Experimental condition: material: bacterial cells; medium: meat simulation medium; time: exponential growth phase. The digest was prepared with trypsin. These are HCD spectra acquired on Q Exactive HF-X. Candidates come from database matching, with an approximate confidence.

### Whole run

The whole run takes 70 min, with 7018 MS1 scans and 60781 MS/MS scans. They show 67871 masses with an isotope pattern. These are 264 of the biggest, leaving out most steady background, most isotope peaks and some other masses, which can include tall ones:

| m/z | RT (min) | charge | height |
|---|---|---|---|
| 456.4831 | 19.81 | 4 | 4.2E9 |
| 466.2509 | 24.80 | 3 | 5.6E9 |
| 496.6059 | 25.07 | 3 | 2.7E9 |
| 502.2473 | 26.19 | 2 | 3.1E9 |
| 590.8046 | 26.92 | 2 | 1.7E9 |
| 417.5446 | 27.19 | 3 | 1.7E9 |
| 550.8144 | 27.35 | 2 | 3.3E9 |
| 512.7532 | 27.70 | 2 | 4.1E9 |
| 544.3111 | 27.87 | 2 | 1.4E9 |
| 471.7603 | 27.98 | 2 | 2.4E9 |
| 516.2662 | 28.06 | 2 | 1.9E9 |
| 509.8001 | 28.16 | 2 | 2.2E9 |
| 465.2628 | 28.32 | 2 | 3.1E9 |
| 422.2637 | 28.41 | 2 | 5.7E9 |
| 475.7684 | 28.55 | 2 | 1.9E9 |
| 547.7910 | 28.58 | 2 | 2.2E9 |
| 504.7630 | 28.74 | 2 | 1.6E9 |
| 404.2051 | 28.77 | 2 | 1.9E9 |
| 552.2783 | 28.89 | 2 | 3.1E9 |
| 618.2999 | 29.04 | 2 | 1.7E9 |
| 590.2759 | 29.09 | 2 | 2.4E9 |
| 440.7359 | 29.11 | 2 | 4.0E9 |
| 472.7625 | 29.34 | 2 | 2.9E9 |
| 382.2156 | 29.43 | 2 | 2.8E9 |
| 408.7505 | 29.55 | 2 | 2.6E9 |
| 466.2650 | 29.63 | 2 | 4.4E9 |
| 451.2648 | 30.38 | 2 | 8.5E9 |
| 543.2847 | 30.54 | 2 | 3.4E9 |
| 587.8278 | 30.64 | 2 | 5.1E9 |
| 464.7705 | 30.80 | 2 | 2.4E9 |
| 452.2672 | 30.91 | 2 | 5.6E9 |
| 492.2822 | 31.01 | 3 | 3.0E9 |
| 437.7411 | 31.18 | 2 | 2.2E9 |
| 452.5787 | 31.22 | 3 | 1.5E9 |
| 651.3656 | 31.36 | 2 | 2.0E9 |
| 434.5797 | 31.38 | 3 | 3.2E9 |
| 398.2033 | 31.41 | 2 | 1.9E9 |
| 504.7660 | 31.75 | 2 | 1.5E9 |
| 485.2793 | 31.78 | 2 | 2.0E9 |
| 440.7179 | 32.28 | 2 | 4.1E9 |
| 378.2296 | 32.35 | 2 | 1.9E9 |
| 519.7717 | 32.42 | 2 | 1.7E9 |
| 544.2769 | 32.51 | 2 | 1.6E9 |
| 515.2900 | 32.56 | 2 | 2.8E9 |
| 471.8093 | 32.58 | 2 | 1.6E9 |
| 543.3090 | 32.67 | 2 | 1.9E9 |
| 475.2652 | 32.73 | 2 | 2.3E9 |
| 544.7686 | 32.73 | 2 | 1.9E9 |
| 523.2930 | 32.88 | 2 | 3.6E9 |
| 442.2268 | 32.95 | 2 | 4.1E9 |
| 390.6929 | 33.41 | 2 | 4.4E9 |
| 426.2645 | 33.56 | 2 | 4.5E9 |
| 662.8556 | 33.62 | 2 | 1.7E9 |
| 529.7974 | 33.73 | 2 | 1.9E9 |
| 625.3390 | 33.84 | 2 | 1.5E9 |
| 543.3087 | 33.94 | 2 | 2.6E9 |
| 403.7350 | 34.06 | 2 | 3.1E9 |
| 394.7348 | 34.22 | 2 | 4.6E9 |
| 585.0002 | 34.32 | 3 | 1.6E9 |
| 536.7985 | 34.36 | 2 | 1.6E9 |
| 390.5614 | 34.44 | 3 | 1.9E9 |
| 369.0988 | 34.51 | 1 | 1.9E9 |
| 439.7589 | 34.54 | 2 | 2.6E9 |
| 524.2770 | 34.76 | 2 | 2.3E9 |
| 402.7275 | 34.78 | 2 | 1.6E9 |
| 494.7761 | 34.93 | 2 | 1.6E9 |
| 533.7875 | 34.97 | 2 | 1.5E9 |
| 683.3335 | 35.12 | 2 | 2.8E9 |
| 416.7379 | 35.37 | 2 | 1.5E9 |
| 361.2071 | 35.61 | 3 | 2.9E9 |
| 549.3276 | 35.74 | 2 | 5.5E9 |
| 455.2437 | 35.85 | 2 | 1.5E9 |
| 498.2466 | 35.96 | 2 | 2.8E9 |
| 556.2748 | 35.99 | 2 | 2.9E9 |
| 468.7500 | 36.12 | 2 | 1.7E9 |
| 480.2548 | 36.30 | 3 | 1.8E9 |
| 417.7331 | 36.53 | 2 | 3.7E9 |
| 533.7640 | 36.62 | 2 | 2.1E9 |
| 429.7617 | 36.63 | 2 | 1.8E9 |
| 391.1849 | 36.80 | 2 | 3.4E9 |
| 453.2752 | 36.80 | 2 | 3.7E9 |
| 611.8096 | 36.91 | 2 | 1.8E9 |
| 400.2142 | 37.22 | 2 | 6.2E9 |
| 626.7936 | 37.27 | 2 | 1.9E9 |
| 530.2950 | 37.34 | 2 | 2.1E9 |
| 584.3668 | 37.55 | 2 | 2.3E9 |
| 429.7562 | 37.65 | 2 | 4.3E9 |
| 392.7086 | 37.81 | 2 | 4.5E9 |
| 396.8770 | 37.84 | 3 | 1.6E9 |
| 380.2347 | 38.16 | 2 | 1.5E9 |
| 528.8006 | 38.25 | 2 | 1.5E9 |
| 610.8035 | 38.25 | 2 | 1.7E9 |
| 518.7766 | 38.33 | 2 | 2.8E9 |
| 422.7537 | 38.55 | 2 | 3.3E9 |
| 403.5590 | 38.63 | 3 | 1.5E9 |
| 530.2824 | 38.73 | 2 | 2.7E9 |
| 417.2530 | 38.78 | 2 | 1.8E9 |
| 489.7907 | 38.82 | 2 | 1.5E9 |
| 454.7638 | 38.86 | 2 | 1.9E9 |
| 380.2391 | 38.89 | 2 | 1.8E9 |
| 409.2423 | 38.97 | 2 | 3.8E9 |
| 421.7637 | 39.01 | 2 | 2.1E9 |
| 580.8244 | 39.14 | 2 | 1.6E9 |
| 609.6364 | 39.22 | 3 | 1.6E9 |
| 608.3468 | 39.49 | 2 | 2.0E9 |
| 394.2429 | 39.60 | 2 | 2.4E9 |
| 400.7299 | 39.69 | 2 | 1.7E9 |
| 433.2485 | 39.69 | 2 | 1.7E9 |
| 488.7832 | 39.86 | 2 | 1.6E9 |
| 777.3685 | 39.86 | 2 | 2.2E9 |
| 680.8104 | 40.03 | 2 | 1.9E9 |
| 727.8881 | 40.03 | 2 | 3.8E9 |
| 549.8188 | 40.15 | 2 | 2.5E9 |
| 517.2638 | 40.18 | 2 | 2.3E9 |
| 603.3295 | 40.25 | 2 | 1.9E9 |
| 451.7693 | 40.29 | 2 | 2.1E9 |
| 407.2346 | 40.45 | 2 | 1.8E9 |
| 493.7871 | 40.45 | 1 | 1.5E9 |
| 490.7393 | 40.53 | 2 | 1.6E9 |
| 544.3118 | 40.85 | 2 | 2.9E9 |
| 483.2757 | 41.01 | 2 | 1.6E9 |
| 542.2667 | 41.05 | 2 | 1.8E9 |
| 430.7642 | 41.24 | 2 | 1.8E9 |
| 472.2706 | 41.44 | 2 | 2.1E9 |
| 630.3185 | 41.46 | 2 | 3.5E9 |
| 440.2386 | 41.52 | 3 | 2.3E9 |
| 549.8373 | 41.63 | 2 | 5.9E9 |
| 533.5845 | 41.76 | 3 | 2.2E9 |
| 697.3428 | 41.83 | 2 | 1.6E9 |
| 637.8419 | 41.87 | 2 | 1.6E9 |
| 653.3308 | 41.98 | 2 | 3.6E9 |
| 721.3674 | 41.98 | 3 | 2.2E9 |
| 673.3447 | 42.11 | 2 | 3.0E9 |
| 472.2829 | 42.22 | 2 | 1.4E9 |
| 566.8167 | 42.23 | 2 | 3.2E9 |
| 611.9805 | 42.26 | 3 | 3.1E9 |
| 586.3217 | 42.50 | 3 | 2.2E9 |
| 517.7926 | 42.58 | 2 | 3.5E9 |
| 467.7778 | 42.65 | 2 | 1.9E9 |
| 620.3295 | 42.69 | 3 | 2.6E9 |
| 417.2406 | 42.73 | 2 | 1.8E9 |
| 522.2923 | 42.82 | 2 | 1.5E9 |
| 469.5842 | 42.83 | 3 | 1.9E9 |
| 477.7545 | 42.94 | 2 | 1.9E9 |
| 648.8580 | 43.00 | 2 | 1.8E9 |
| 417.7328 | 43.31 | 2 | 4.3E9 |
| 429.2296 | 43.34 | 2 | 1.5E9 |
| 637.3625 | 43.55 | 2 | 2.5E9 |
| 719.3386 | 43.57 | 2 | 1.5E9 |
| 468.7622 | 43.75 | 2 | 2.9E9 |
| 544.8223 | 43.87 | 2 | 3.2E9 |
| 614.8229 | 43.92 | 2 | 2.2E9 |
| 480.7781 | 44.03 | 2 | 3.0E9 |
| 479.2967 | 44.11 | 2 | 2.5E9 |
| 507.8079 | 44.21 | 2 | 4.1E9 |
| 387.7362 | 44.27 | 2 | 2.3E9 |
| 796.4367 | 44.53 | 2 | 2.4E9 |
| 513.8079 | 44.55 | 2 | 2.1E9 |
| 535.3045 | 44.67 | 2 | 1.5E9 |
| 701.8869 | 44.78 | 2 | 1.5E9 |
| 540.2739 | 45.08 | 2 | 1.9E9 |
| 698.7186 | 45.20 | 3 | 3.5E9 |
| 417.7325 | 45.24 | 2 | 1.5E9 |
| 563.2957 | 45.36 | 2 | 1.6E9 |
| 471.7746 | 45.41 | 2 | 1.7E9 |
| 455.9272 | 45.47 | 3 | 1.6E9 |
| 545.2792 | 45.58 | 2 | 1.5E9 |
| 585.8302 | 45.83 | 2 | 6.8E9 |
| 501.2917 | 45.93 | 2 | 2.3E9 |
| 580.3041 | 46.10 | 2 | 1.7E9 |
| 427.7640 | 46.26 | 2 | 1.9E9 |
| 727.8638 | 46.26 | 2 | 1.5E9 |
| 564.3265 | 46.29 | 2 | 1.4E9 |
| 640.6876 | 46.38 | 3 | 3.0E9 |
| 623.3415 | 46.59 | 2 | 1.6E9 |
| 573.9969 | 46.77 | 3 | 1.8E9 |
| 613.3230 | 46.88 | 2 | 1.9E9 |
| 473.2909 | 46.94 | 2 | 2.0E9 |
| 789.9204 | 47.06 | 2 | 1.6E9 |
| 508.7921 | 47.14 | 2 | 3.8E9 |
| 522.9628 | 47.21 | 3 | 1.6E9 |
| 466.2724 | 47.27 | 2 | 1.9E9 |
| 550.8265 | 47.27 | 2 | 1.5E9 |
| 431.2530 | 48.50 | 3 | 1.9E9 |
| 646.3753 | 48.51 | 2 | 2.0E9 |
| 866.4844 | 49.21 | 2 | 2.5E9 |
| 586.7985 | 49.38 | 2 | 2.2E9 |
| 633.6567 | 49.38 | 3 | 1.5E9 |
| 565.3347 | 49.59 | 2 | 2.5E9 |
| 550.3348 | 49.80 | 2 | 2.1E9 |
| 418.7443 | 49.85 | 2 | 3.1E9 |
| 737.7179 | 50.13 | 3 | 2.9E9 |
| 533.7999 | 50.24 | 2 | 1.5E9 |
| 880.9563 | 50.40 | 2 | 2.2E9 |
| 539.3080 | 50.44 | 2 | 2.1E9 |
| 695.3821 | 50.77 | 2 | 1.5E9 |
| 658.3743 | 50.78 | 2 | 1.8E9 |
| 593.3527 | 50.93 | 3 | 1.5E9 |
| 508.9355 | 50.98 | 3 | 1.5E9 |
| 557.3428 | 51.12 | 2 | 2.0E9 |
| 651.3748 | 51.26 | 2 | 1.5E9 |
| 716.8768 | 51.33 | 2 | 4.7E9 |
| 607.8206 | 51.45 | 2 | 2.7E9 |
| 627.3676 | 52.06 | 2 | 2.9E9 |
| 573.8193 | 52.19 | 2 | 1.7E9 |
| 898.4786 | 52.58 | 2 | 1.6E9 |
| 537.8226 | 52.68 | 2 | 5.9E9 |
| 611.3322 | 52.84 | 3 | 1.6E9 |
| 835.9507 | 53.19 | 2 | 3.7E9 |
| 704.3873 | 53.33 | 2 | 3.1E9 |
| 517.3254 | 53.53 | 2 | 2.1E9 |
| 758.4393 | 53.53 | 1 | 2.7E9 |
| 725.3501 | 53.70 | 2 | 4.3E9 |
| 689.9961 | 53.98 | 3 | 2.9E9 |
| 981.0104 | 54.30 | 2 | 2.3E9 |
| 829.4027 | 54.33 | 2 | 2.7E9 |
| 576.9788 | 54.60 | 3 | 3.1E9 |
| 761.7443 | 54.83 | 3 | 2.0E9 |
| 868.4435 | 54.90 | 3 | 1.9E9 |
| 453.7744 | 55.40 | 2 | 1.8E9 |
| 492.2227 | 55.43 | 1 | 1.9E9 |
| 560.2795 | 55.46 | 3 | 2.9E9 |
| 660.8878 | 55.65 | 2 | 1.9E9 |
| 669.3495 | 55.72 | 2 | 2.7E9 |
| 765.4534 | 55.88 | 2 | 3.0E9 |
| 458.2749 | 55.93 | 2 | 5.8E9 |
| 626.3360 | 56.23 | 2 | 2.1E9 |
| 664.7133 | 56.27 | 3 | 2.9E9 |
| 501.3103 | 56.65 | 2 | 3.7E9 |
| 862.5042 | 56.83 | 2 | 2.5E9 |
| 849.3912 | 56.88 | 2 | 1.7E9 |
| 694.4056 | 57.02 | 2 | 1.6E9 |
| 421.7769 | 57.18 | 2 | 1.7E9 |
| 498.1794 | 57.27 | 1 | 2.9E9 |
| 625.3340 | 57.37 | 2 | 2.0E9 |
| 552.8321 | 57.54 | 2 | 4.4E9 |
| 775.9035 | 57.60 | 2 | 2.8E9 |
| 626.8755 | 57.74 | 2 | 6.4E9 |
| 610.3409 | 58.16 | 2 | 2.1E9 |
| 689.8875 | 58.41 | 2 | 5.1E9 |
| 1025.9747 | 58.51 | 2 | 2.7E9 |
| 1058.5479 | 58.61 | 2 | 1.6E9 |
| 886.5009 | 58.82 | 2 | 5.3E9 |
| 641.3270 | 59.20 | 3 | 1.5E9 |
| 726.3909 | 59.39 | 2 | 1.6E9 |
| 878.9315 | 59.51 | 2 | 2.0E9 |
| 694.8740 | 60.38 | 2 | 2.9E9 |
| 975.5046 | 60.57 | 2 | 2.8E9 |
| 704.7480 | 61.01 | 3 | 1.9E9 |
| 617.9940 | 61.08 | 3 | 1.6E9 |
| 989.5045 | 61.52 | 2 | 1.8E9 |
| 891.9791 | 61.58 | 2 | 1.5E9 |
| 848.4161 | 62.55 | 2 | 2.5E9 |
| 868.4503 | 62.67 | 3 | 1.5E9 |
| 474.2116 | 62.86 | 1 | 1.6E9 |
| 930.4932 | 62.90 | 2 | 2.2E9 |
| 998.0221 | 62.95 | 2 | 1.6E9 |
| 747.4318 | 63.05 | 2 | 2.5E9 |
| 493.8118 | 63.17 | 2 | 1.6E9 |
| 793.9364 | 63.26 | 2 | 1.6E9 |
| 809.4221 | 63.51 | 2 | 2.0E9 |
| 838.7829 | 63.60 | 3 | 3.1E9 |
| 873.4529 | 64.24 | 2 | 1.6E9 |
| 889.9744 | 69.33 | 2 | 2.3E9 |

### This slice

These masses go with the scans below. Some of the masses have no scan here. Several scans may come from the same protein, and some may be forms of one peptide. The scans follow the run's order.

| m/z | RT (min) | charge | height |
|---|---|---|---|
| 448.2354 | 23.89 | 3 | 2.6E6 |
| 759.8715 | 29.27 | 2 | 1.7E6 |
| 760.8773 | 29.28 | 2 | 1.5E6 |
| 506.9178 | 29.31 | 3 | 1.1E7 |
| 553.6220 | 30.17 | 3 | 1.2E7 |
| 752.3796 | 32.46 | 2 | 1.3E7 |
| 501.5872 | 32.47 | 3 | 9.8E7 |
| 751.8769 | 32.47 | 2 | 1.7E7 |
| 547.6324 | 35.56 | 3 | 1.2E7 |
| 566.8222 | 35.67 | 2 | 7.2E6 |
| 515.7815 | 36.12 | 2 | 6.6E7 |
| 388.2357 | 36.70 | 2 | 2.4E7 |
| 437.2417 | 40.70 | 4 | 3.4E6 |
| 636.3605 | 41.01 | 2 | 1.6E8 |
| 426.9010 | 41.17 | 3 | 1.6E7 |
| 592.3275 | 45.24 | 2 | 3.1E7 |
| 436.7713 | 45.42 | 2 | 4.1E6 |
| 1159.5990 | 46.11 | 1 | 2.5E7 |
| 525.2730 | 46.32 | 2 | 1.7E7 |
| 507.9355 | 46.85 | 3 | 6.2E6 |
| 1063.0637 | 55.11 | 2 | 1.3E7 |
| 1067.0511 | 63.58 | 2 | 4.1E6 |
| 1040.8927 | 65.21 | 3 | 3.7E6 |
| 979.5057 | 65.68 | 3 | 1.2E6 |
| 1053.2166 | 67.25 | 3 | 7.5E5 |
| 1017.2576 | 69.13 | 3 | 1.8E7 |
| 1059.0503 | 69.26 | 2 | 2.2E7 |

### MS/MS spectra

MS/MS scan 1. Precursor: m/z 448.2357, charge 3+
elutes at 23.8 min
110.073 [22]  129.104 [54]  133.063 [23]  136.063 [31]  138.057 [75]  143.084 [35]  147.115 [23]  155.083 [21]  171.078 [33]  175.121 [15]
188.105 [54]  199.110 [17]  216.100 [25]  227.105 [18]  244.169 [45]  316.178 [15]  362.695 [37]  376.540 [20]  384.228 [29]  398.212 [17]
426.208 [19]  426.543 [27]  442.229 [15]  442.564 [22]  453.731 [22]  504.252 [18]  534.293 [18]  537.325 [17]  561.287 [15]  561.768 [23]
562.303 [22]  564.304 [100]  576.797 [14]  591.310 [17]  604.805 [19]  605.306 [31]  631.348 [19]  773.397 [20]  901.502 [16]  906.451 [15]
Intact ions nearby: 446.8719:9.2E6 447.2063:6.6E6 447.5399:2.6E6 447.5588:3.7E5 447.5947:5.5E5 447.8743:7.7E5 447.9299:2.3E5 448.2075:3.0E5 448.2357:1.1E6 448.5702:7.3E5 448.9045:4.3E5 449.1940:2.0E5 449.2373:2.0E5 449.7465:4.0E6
Rank 1: NTPEKFEHNVK 90%
From: L-arabinose isomerase (araA, A0AB35G1H1)
Fragment matches:
ion	m/z
immonium H	110.07
y1-H2O+	129.10
y1+	147.12
a2+	188.11
b2+	216.10
y9+++	376.54
precursor-H2O+++	442.23
precursor-NH3+++	442.56
y9++	564.30
y7+	901.50

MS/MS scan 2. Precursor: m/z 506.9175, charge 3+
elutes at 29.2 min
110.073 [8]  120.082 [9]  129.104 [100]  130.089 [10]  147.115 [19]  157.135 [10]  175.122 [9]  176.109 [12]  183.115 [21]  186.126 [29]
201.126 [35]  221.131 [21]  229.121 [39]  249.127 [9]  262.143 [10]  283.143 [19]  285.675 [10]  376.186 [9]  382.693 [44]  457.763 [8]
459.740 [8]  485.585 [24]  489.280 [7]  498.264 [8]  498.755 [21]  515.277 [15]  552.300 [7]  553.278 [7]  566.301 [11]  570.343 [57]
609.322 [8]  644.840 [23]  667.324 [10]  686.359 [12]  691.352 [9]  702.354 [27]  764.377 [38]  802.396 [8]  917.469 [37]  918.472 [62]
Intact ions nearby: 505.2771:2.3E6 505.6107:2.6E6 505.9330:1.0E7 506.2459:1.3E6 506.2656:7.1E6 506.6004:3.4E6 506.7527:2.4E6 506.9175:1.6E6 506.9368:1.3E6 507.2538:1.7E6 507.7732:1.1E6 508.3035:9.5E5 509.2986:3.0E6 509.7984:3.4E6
Rank 1: M[Oxidation]GGDIDSEKPGQIR 90%
From: UDP-N-acetylglucosamine 1-carboxyvinyltransferase (murA, A0AB35FXE7)
Fragment matches:
ion	m/z
y1+	175.12
y5++	285.68
y8++	457.76
precursor-CH4SO+++	485.59
y9++	515.28
y5+	570.34
y13++	686.36

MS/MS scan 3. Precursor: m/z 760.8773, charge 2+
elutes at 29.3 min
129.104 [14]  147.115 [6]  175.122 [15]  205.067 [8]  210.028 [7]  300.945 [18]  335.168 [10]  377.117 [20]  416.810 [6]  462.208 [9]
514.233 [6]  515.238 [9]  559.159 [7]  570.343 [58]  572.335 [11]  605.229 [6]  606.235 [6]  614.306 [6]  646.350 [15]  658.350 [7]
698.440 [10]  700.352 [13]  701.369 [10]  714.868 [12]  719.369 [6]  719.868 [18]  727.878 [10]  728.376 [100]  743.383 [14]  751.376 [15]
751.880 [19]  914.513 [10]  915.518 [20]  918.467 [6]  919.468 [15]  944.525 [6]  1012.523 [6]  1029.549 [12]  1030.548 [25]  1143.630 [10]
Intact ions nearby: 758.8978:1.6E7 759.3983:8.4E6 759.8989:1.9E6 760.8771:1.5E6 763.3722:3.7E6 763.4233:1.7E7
Rank 1: M[Oxidation]GGDIDSEKPGQIR isolated at M+2 99%
From: UDP-N-acetylglucosamine 1-carboxyvinyltransferase (murA, A0AB35FXE7)
Fragment matches:
ion	m/z
y1+	175.12
b2+	205.07
b4+	377.12
y5+	570.34
b6+	605.23
b6+ 13C	606.24
y6+	698.44
precursor-CH4SO++	727.88
precursor-CH4SO++ 13C	728.38
y8+	914.51
y8+ 13C	915.52
y9-NH3+	1012.52
y9+	1029.55
y9+ 13C	1030.55

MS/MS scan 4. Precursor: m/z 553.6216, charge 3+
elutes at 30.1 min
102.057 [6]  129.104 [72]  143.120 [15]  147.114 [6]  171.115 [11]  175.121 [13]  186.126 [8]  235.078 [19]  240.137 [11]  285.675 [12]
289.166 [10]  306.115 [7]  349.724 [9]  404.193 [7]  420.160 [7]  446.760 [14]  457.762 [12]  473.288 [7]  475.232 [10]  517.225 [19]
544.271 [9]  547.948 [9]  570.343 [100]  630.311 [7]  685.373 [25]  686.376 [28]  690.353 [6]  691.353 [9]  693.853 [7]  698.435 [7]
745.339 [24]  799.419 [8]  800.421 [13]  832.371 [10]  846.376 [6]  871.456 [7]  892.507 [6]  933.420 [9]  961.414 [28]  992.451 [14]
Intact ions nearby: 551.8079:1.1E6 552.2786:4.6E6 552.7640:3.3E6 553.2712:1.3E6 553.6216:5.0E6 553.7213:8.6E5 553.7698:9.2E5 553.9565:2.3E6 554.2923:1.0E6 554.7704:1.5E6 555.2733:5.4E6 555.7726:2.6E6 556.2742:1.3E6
Against scan 2, the neutral mass is about 140.11 Da heavier. Shared peaks include that scan's y1+, y5+, y5++ and y8++.
Rank 1: RMGGDIDSEKPGQIR 99%
From: UDP-N-acetylglucosamine 1-carboxyvinyltransferase (murA, A0AB35FXE7)
Fragment matches:
ion	m/z
immonium E	102.06
y1+	175.12
y5++	285.68
y6++	349.72
y8++	457.76
y4+	473.29
b5+	517.23
precursor-NH3+++	547.95
y5+	570.34
b6+	630.31
y6+	698.44
b7+	745.34
b8+	832.37
a9+	933.42
b9+	961.41

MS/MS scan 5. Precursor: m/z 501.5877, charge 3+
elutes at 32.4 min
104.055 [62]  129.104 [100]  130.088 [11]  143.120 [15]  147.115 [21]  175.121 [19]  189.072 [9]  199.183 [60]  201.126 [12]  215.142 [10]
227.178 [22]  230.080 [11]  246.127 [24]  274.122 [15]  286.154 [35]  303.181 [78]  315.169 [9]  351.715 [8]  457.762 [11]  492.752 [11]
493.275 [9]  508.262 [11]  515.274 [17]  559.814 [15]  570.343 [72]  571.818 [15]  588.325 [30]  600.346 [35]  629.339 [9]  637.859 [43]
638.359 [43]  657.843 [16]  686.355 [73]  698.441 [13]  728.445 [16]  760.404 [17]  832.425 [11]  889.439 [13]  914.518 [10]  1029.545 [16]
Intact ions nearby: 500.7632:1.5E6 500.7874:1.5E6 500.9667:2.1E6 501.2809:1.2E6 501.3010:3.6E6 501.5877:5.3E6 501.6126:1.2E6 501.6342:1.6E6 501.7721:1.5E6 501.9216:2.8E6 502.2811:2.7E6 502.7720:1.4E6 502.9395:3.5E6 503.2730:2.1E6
Against scan 2, the neutral mass is about 15.99 Da lighter. Shared peaks include that scan's y1+, y5+, y8++, y9++ and y13++.
Rank 1: MGGDIDSEKPGQIR 98%
From: UDP-N-acetylglucosamine 1-carboxyvinyltransferase (murA, A0AB35FXE7)
Fragment matches:
ion	m/z
immonium M	104.06
y1+	175.12
b2+	189.07
int(GGD)	230.08
y8++	457.76
y9++	515.27
y5+	570.34
y10++	571.82
y11++	629.34
y12++	657.84
y13++	686.36
y6+	698.44
y8+	914.52
y9+	1029.55

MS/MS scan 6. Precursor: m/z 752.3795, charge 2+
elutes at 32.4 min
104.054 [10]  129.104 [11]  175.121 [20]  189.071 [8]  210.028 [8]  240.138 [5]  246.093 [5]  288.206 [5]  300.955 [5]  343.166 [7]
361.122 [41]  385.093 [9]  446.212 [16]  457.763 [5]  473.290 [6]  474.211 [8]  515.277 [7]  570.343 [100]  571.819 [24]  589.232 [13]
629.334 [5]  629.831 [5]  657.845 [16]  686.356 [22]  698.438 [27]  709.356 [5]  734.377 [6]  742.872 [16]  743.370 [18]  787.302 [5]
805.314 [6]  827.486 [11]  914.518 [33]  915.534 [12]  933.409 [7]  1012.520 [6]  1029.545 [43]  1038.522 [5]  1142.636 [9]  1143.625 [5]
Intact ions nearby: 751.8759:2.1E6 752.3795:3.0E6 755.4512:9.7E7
Rank 1: MGGDIDSEKPGQIR isolated at M+1 99%
From: UDP-N-acetylglucosamine 1-carboxyvinyltransferase (murA, A0AB35FXE7)
Fragment matches:
ion	m/z
immonium M	104.05
y1+	175.12
b2+	189.07
b3+	246.09
y2+	288.21
int(GGDI)	343.17
b4+	361.12
a5+	446.21
y8++	457.76
y4+	473.29
b5+	474.21
y9++	515.28
y5+	570.34
y10++	571.82
b6+	589.23
y11++	629.33
y11++ 13C	629.83
y12++	657.85
y13++	686.36
y6+	698.44
precursor-H2O++	742.87
precursor-NH3++	743.37
b8-H2O+	787.30
b8+	805.31
y7+	827.49
y8+	914.52
b9+	933.41
y9-NH3+	1012.52
y9+	1029.55
y10+	1142.64

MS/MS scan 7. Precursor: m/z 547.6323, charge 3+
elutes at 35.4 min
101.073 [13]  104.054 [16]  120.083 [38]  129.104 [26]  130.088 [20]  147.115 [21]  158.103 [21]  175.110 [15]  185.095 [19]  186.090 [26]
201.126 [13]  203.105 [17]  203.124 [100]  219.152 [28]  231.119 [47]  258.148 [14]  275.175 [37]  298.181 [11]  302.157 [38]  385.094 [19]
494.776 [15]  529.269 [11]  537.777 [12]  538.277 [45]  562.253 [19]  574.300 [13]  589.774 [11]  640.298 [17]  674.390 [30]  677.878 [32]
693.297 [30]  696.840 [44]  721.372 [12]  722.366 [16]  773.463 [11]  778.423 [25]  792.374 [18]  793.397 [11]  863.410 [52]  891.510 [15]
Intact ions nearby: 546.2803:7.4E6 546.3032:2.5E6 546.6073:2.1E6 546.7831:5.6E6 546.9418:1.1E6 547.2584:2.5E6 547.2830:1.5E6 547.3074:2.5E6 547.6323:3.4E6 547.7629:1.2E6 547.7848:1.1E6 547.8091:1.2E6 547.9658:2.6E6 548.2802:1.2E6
Rank 1: ANTPEVQQVGNDLKK 90%
From: L-lactate dehydrogenase (KII88_00340, A0AB35FX58)
Fragment matches:
ion	m/z
immonium Q	101.07
y1-H2O+	129.10
y1-NH3+	130.09
y1+	147.12
b2+	186.09
y6+	674.39
y12++	677.88
y7+	773.46

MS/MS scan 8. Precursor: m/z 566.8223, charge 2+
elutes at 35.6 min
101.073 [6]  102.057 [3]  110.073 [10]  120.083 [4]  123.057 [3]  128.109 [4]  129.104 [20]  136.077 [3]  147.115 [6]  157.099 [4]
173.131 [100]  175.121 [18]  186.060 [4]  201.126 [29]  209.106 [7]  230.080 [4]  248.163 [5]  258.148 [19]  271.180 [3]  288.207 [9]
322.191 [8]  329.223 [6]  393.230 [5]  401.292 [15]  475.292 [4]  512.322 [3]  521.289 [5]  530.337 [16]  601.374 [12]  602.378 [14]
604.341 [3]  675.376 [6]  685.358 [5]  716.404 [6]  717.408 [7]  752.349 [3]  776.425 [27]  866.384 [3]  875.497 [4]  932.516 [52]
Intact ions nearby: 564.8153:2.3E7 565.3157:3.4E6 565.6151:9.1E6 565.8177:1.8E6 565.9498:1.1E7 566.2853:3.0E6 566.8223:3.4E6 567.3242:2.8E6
Rank 1: TVGVTAENITK 99%
From: L-arabinose isomerase (araA, A0AB35G1H1)
Fragment matches:
ion	m/z
immonium E	102.06
y1-H2O+	129.10
y1+	147.12
int(VG)	157.10
a2+	173.13
b2+	201.13
y2+	248.16
b3+	258.15
y4+	475.29
y5+	604.34
y6+	675.38
y7+	776.43
y8+	875.50
y9+	932.52

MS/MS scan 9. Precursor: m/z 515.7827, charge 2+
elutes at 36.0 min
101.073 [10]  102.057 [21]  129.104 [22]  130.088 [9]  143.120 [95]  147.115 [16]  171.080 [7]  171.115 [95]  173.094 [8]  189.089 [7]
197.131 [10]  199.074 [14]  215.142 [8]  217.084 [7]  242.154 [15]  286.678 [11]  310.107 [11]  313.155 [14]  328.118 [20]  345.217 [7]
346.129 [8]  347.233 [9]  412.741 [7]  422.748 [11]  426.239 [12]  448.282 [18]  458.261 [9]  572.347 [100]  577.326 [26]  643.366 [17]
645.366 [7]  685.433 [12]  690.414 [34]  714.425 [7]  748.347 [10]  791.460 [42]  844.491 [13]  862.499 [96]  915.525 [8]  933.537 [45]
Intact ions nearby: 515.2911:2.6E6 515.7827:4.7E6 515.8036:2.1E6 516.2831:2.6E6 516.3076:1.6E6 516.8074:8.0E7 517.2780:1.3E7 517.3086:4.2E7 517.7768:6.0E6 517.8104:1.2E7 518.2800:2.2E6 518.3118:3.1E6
Rank 1: ESELPSGAIK 90%
From: UDP-N-acetylglucosamine 1-carboxyvinyltransferase (murA, A0AB35FXE7)
Fragment matches:
ion	m/z
a1+	102.06
y1-H2O+	129.10
y1-NH3+	130.09
y1+	147.12
a2+	189.09
b2-H2O+	199.07
b2+	217.08
int(GAI)	242.15
y6++	286.68
int(PSGA)	313.16
b3-H2O+	328.12
b3+	346.13
int(PSGAI)	426.24
y6+	572.35
y7+	685.43

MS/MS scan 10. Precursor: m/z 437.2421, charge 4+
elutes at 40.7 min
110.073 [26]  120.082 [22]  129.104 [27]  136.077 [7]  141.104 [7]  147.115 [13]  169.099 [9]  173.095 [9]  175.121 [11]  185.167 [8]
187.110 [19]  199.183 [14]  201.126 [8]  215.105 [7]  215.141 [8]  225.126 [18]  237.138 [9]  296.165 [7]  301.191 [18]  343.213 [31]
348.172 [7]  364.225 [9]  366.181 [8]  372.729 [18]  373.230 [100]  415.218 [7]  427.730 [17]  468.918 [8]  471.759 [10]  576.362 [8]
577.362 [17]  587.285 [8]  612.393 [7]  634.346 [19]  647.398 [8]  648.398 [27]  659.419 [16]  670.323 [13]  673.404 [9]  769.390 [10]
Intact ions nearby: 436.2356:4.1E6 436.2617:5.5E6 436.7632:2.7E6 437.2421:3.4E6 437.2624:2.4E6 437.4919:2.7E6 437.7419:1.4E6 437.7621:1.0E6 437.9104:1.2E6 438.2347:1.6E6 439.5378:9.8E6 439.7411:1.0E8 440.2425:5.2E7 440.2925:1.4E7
Rank 1: IEVHPLDIGGKEDPAR 90%
From: L-arabinose isomerase (araA, A0AB35G1H1)
Fragment matches:
ion	m/z
immonium H	110.07
y1+	175.12
a2+	215.14
b2-H2O+	225.13
y3+	343.21
int(EVH-H2O)	348.17
int(EVH)	366.18
y8++	415.22
y13+++	468.92
y9++	471.76
y5+	587.29
y12++	634.35

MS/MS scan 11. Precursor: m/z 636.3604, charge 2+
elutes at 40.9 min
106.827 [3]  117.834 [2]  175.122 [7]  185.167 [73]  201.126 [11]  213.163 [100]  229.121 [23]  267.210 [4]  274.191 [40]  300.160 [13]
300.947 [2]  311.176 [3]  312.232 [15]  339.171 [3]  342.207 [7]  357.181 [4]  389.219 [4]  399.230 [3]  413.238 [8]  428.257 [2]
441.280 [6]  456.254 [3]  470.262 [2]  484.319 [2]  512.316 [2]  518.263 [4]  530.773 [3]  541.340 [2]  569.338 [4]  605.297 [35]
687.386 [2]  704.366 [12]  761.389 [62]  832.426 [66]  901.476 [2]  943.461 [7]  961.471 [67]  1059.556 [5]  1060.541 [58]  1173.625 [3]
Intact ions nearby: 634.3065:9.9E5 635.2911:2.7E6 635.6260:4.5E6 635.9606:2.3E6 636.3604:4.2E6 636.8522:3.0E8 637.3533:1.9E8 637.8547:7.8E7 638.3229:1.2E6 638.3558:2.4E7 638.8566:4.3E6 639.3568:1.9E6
Rank 1: not identified

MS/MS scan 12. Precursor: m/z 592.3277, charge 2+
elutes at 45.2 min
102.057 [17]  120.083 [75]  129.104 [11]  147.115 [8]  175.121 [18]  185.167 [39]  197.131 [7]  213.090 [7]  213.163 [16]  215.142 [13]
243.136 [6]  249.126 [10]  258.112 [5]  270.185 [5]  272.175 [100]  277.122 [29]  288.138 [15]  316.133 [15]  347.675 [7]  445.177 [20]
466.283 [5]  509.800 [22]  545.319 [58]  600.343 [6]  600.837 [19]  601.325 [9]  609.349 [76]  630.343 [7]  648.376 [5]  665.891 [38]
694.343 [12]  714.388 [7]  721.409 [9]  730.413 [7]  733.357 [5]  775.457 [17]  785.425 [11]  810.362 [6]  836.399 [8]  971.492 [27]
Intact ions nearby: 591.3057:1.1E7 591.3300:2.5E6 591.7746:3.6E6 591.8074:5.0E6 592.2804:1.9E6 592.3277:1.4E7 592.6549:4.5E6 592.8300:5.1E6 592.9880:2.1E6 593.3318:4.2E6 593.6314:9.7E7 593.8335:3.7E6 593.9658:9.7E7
Rank 1: VLGEALDVDPR 99%
From: L-lactate dehydrogenase (KII88_00340, A0AB35FX58)
Fragment matches:
ion	m/z
immonium E	102.06
y1+	175.12
a2+	185.17
b2+	213.16
int(GEA)	258.11
b3+	270.19
y2+	272.18
y6+	714.39
y7+	785.43
y9+	971.49

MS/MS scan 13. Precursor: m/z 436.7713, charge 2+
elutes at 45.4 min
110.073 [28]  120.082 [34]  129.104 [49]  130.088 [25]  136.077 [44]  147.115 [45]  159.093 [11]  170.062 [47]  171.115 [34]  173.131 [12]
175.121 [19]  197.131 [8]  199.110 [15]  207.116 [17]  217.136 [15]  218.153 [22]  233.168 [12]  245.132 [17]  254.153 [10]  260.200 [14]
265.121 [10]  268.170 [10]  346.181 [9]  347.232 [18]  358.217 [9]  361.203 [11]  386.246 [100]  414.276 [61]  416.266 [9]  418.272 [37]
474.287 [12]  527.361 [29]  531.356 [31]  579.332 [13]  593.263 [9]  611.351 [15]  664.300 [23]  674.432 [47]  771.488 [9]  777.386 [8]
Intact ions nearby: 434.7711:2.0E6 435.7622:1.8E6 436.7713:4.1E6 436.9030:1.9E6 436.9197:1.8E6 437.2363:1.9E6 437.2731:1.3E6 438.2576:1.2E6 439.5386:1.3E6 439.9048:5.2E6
Rank 1: TPFLPVAK 99%
From: L-arabinose isomerase (araA, A0AB35G1H1)
Fragment matches:
ion	m/z
immonium F	120.08
y1-H2O+	129.10
y1-NH3+	130.09
y1+	147.12
a2+	171.12
int(PV)	197.13
b2+	199.11
int(PF-CO)	217.14
y2+	218.15
int(PF)	245.13
int(PVA)	268.17
b3+	346.18
int(PFL)	358.22
y7++	386.25
y4+	414.28
y5+	527.36
y6+	674.43
y7+	771.49

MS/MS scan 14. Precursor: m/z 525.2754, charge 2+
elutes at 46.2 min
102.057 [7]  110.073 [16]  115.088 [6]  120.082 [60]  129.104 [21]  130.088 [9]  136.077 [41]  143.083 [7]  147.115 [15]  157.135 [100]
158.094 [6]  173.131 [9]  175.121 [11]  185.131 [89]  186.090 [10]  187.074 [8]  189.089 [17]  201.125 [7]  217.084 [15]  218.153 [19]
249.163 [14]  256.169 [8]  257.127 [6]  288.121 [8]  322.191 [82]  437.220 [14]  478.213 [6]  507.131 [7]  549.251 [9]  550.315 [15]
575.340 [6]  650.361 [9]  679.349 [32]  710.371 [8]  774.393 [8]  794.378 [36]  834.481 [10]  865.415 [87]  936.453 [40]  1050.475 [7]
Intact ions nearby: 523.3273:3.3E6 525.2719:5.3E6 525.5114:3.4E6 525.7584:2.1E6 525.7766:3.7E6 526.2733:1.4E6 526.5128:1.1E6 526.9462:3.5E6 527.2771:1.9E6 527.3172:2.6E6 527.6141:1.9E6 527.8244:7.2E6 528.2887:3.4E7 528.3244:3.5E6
Rank 1: LAADELDFR 99%
From: L-lactate dehydrogenase (KII88_00340, A0AB35FX58)
Fragment matches:
ion	m/z
immonium E	102.06
int(AA-CO)	115.09
immonium F	120.08
int(AA)	143.08
a2+	157.14
y1-NH3+	158.09
y1+	175.12
b2+	185.13
int(AD)	187.07
b3+	256.17
y2+	322.19
y3+	437.22
y5+	679.35
y6+	794.38
y7+	865.42
y8+	936.45

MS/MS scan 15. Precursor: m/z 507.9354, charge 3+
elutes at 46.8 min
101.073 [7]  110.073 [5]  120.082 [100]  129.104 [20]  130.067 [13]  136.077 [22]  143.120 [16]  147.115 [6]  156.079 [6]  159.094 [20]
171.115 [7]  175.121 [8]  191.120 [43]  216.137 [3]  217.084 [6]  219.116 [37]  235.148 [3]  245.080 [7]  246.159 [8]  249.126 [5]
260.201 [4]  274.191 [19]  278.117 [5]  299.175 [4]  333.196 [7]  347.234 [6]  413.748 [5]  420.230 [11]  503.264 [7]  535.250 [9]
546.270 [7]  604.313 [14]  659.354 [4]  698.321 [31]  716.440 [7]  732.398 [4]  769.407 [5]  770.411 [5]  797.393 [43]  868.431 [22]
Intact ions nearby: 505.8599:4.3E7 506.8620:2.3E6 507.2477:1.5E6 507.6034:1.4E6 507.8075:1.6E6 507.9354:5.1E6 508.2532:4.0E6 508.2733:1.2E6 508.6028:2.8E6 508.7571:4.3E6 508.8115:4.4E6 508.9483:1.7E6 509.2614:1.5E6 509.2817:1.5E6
Rank 1: YNLDLDKIANDAR isolated at M+1 80%
From: L-lactate dehydrogenase (KII88_00340, A0AB35FX58), if the peptide is right
Fragment matches:
ion	m/z
immonium Y	136.08
y1+	175.12
y2+	246.16
b2+	278.12
y5+	546.27
y6+	659.35

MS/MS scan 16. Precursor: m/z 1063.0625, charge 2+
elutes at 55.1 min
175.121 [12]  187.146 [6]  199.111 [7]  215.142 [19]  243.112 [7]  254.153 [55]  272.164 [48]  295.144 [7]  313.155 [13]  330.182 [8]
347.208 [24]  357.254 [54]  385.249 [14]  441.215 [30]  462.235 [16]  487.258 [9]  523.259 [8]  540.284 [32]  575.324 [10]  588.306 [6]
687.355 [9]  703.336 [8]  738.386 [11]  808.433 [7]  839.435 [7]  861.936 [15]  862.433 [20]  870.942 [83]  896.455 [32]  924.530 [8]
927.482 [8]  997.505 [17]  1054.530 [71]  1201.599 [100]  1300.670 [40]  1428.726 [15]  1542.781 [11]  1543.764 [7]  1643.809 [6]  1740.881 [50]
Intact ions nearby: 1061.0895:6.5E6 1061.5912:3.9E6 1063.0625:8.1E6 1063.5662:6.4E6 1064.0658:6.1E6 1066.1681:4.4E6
Rank 1: ITGLPTNQVFGTGTYLDTAR 99%
From: L-lactate dehydrogenase (KII88_00340, A0AB35FX58)
Fragment matches:
ion	m/z
y1+	175.12
a2+	187.15
int(PT)	199.11
b2+	215.14
int(NQ)	243.11
b3-H2O+	254.15
b3+	272.16
int(PTN-H2O)	295.14
int(PTN)	313.16
y3-NH3+	330.18
y3+	347.21
a4+	357.25
b4+	385.25
int(PTNQ)	441.22
y4+	462.24
int(PTNQV)	540.28
y5+	575.32
int(PTNQVF)	687.36
y6+	738.39
b8-NH3+	808.43
y7+	839.44
y16-H2O++	861.94
y16-NH3++	862.43
y16++	870.94
y8+	896.46
b9+	924.53
y17++	927.48
y9+	997.51
y10+	1054.53
y11+	1201.60
y12+	1300.67
y13+	1428.73
y14+	1542.78
y15+	1643.81
y16+	1740.88

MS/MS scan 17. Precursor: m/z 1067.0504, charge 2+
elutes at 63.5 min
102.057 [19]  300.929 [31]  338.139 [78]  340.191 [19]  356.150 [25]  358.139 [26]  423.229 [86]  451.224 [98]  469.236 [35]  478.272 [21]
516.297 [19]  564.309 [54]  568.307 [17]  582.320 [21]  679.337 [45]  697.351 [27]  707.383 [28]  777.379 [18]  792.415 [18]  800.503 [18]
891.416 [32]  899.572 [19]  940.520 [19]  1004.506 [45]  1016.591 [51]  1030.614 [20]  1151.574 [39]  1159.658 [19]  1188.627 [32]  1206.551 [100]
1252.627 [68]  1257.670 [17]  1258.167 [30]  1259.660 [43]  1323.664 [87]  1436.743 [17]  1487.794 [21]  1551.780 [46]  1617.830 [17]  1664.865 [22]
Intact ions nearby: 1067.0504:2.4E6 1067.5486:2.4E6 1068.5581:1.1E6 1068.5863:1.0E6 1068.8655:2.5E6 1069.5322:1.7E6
Rank 1: EPEIIDIATFLNNM[Oxidation]GANVR 99%
From: UDP-N-acetylglucosamine 1-carboxyvinyltransferase (murA, A0AB35FXE7)
Fragment matches:
ion	m/z
a1+	102.06
b3-H2O+	338.14
int(PEI)	340.19
b3+	356.15
b4-H2O+	451.22
b4+	469.24
y5+	516.30
b5-H2O+	564.31
int(PEIID)	568.31
b5+	582.32
b6-H2O+	679.34
b6+	697.35
y7+	777.38
y8+	891.42
y9+	1004.51
y10+	1151.57
y11-CH4SO+	1188.63
y11+	1252.63
y12-CH4SO+	1259.66
y12+	1323.66
y13+	1436.74
y14+	1551.78
y15+	1664.87

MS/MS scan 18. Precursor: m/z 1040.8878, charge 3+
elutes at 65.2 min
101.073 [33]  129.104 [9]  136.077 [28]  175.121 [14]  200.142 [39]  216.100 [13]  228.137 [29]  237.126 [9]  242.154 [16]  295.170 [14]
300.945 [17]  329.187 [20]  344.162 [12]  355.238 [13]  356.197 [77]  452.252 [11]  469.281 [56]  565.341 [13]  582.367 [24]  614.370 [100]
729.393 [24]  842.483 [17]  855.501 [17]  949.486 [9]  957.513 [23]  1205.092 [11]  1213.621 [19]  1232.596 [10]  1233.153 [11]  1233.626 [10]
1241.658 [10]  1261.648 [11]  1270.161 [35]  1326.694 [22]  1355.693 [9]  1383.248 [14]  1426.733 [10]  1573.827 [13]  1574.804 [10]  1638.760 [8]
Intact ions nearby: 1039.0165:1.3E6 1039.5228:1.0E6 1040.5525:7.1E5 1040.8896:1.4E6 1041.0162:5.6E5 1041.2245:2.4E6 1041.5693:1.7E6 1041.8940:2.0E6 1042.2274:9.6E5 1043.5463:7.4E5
Rank 1: NLQLILNAMNVHSVFANGNLDIDPTQIR 90%
From: UDP-N-acetylglucosamine 1-carboxyvinyltransferase (murA, A0AB35FXE7)
Fragment matches:
ion	m/z
immonium Q	101.07
y1+	175.12
a2+	200.14
b2+	228.14
int(LQ)	242.15
int(LQL)	355.24
b3+	356.20
b4-NH3+	452.25
b4+	469.28
b5-NH3+	565.34
b5+	582.37
y5+	614.37
y6+	729.39
y7+	842.48
y8+	957.51
y22-NH3++	1205.09
y22++	1213.62
y11+	1241.66
y23-NH3++	1261.65
y23++	1270.16
y24++	1326.69
y12+	1355.69
y25++	1383.25
y13+	1426.73
y14+	1573.83

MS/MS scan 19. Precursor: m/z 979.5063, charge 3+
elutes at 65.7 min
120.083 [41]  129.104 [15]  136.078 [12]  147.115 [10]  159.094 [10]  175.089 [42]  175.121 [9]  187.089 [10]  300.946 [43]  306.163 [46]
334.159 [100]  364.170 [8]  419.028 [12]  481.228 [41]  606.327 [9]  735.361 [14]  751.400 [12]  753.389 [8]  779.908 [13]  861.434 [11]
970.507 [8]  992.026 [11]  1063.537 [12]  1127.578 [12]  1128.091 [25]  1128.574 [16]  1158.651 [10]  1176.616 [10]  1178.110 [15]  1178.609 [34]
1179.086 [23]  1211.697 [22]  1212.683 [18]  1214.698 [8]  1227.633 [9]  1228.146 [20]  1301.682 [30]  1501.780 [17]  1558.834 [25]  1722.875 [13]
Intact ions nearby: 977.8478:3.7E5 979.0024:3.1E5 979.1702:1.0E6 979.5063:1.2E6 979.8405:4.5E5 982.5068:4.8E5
Rank 1: FWFVTGSQFLYGPEVLTQVEEDSKK isolated at M+2 90%
From: L-arabinose isomerase (araA, A0AB35G1H1)
Fragment matches:
ion	m/z
immonium F	120.08
y1-H2O+	129.10
immonium Y	136.08
y1+	147.12
immonium W	159.09
a2+	306.16
b2+	334.16
b3+	481.23
y6+	735.36
y13++	751.40
y14++	779.91
y15++	861.43
y9+	1063.54
y20++	1127.58
y10+	1176.62
y21++	1178.11
y21++ 13C	1178.61
y22++	1227.63
y22++ 13C	1228.15
y13+	1501.78

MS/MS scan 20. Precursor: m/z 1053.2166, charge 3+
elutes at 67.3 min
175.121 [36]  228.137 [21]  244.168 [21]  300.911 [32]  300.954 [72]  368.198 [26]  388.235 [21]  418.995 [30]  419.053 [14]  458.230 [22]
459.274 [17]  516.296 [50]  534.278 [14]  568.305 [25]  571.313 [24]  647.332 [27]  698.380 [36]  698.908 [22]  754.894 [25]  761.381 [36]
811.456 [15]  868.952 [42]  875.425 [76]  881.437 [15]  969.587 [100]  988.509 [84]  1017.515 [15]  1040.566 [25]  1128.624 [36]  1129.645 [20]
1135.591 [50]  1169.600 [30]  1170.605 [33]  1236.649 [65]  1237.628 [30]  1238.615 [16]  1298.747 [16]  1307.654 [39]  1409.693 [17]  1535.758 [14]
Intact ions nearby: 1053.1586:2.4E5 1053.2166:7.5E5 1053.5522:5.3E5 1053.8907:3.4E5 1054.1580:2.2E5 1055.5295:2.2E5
Rank 1: GQTVIENAAREPEIIDIATFLNNMGANVR isolated at M+1 98%
From: UDP-N-acetylglucosamine 1-carboxyvinyltransferase (murA, A0AB35FXE7)
Fragment matches:
ion	m/z
y1+	175.12
int(LN)	228.14
b4-H2O+	368.20
y3+	388.24
y4+	459.27
y5+	516.30
int(PEIID)	568.31
y6+	647.33
b14++	754.89
y7+	761.38
b16++	868.95
y8+	875.43
y9+	988.51
b10+	1040.57
y10+	1135.59
b11+	1169.60
b11+ 13C	1170.61
y11+	1236.65
y12+	1307.65
y14+	1535.76

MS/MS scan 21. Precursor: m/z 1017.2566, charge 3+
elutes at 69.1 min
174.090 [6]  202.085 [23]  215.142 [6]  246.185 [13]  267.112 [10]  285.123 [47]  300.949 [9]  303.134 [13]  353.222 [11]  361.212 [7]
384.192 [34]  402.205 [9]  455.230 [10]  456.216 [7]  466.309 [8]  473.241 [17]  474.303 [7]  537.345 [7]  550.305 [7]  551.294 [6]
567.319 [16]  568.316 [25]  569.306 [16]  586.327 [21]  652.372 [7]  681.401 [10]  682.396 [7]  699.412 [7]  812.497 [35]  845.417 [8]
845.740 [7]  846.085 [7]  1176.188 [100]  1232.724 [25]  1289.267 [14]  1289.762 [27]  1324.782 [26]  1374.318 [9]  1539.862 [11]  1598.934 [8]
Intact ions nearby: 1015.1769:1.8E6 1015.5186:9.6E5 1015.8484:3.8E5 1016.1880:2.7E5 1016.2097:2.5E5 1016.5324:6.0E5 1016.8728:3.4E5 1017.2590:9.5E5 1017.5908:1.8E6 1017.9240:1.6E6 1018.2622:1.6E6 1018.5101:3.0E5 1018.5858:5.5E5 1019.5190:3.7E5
Rank 1: NSTVALIPAAILADTPVKFDTVPQILDVK 90%
From: UDP-N-acetylglucosamine 1-carboxyvinyltransferase (murA, A0AB35FXE7)
Fragment matches:
ion	m/z
a2+	174.09
b2+	202.09
y2+	246.19
b3-H2O+	285.12
b3+	303.13
int(IPAA)	353.22
y3+	361.21
b4-H2O+	384.19
b4+	402.21
b5-H2O+	455.23
b5-NH3+	456.22
int(PAAIL)	466.31
b5+	473.24
y4+	474.30
int(PAAILA)	537.35
int(PQILD)	567.32
b6-H2O+	568.32
b6-NH3+	569.31
b6+	586.33
b7-H2O+	681.40
b7+	699.41
y7+	812.50
y22++	1176.19
y23++	1232.72
y24++	1289.27
y24++ 13C	1289.76
y25++	1324.78
y26++	1374.32
y14+	1598.93

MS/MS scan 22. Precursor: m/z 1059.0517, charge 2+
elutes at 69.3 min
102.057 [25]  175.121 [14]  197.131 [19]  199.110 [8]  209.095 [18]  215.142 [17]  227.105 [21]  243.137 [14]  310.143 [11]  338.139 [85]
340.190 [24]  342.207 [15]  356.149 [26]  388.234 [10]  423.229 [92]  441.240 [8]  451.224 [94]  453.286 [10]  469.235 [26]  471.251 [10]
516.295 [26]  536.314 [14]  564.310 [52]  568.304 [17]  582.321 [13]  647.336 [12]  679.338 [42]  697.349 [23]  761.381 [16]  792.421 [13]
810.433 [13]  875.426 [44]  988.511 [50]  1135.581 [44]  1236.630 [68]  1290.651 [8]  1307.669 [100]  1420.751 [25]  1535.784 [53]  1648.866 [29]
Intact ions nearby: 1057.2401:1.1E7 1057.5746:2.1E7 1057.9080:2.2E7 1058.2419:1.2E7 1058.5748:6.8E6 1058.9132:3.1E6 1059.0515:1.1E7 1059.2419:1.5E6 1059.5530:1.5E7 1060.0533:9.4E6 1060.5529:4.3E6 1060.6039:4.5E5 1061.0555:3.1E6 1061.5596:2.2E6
Against scan 17, the neutral mass is about 16.00 Da lighter. Shared peaks include that scan's b3+, b4+, b5+, b6+ and y5+. Shifted by that mass: that scan's y7+ to 761.38, y8+ to 875.43, y9+ to 988.51, y10+ to 1135.58, y11+ to 1236.63.
Rank 1: EPEIIDIATFLNNMGANVR 99%
From: UDP-N-acetylglucosamine 1-carboxyvinyltransferase (murA, A0AB35FXE7)
Fragment matches:
ion	m/z
a1+	102.06
y1+	175.12
a2+	199.11
b2-H2O+	209.10
int(EI-CO)	215.14
b2+	227.11
int(EI)	243.14
b3-H2O+	338.14
int(PEI)	340.19
int(IID)	342.21
b3+	356.15
y3+	388.23
a4+	441.24
b4-H2O+	451.22
b4+	469.24
int(EIID)	471.25
y5+	516.30
b5-H2O+	564.31
int(PEIID)	568.30
b5+	582.32
y6+	647.34
b6-H2O+	679.34
b6+	697.35
y7+	761.38
b7-H2O+	792.42
b7+	810.43
y8+	875.43
y9+	988.51
y10+	1135.58
y11+	1236.63
y12-NH3+	1290.65
y12+	1307.67
y13+	1420.75
y14+	1535.78
y15+	1648.87

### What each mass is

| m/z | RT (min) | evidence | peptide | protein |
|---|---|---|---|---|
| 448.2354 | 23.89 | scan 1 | NTPEKFEHNVK | araA |
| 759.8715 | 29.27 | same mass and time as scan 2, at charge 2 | M[Oxidation]GGDIDSEKPGQIR | murA |
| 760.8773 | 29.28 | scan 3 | M[Oxidation]GGDIDSEKPGQIR isolated at M+2 | murA |
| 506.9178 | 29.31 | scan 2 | M[Oxidation]GGDIDSEKPGQIR | murA |
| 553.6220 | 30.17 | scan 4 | RMGGDIDSEKPGQIR | murA |
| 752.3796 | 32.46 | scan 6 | MGGDIDSEKPGQIR isolated at M+1 | murA |
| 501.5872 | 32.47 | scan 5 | MGGDIDSEKPGQIR | murA |
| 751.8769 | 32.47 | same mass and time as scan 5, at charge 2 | MGGDIDSEKPGQIR | murA |
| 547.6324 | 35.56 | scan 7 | ANTPEVQQVGNDLKK | L-lactate dehydrogenase (A0AB35FX58) |
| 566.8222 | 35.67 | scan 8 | TVGVTAENITK | araA |
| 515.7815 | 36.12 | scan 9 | ESELPSGAIK | murA |
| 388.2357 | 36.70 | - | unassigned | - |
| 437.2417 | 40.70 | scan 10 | IEVHPLDIGGKEDPAR | araA |
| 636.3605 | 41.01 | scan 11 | unassigned | - |
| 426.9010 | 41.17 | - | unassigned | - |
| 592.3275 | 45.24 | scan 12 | VLGEALDVDPR | L-lactate dehydrogenase (A0AB35FX58) |
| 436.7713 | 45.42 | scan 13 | TPFLPVAK | araA |
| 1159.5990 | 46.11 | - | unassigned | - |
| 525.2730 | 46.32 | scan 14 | LAADELDFR | L-lactate dehydrogenase (A0AB35FX58) |
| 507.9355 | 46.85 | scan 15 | YNLDLDKIANDAR isolated at M+1 (uncertain) | L-lactate dehydrogenase (A0AB35FX58), if the peptide is right |
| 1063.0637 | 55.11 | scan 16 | ITGLPTNQVFGTGTYLDTAR | L-lactate dehydrogenase (A0AB35FX58) |
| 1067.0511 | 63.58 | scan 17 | EPEIIDIATFLNNM[Oxidation]GANVR | murA |
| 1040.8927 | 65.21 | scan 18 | NLQLILNAMNVHSVFANGNLDIDPTQIR | murA |
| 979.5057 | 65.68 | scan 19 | FWFVTGSQFLYGPEVLTQVEEDSKK isolated at M+2 | araA |
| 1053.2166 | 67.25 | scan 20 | GQTVIENAAREPEIIDIATFLNNMGANVR isolated at M+1 | murA |
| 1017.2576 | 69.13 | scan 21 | NSTVALIPAAILADTPVKFDTVPQILDVK | murA |
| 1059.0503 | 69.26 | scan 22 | EPEIIDIATFLNNMGANVR | murA |

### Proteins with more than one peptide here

- Scans 1, 8, 10, 13 and 19: 5 peptides of L-arabinose isomerase (araA, A0AB35G1H1). These scans cover residues 9-33, 52-62, 244-254, 363-378 and 416-423 of its 474 residues.
- Scans 2, 3, 4, 5, 6, 9, 17, 18, 20, 21 and 22: 7 peptides of UDP-N-acetylglucosamine 1-carboxyvinyltransferase (murA, A0AB35FXE7). These scans cover residues 23-89, 180-208 and 342-356 of its 428 residues.
- Scans 7, 12, 14 and 16: 4 peptides of L-lactate dehydrogenase (KII88_00340, A0AB35FX58). These scans cover residues 39-47, 95-109, 133-152 and 156-166 of its 304 residues. Scan 15 may belong here too.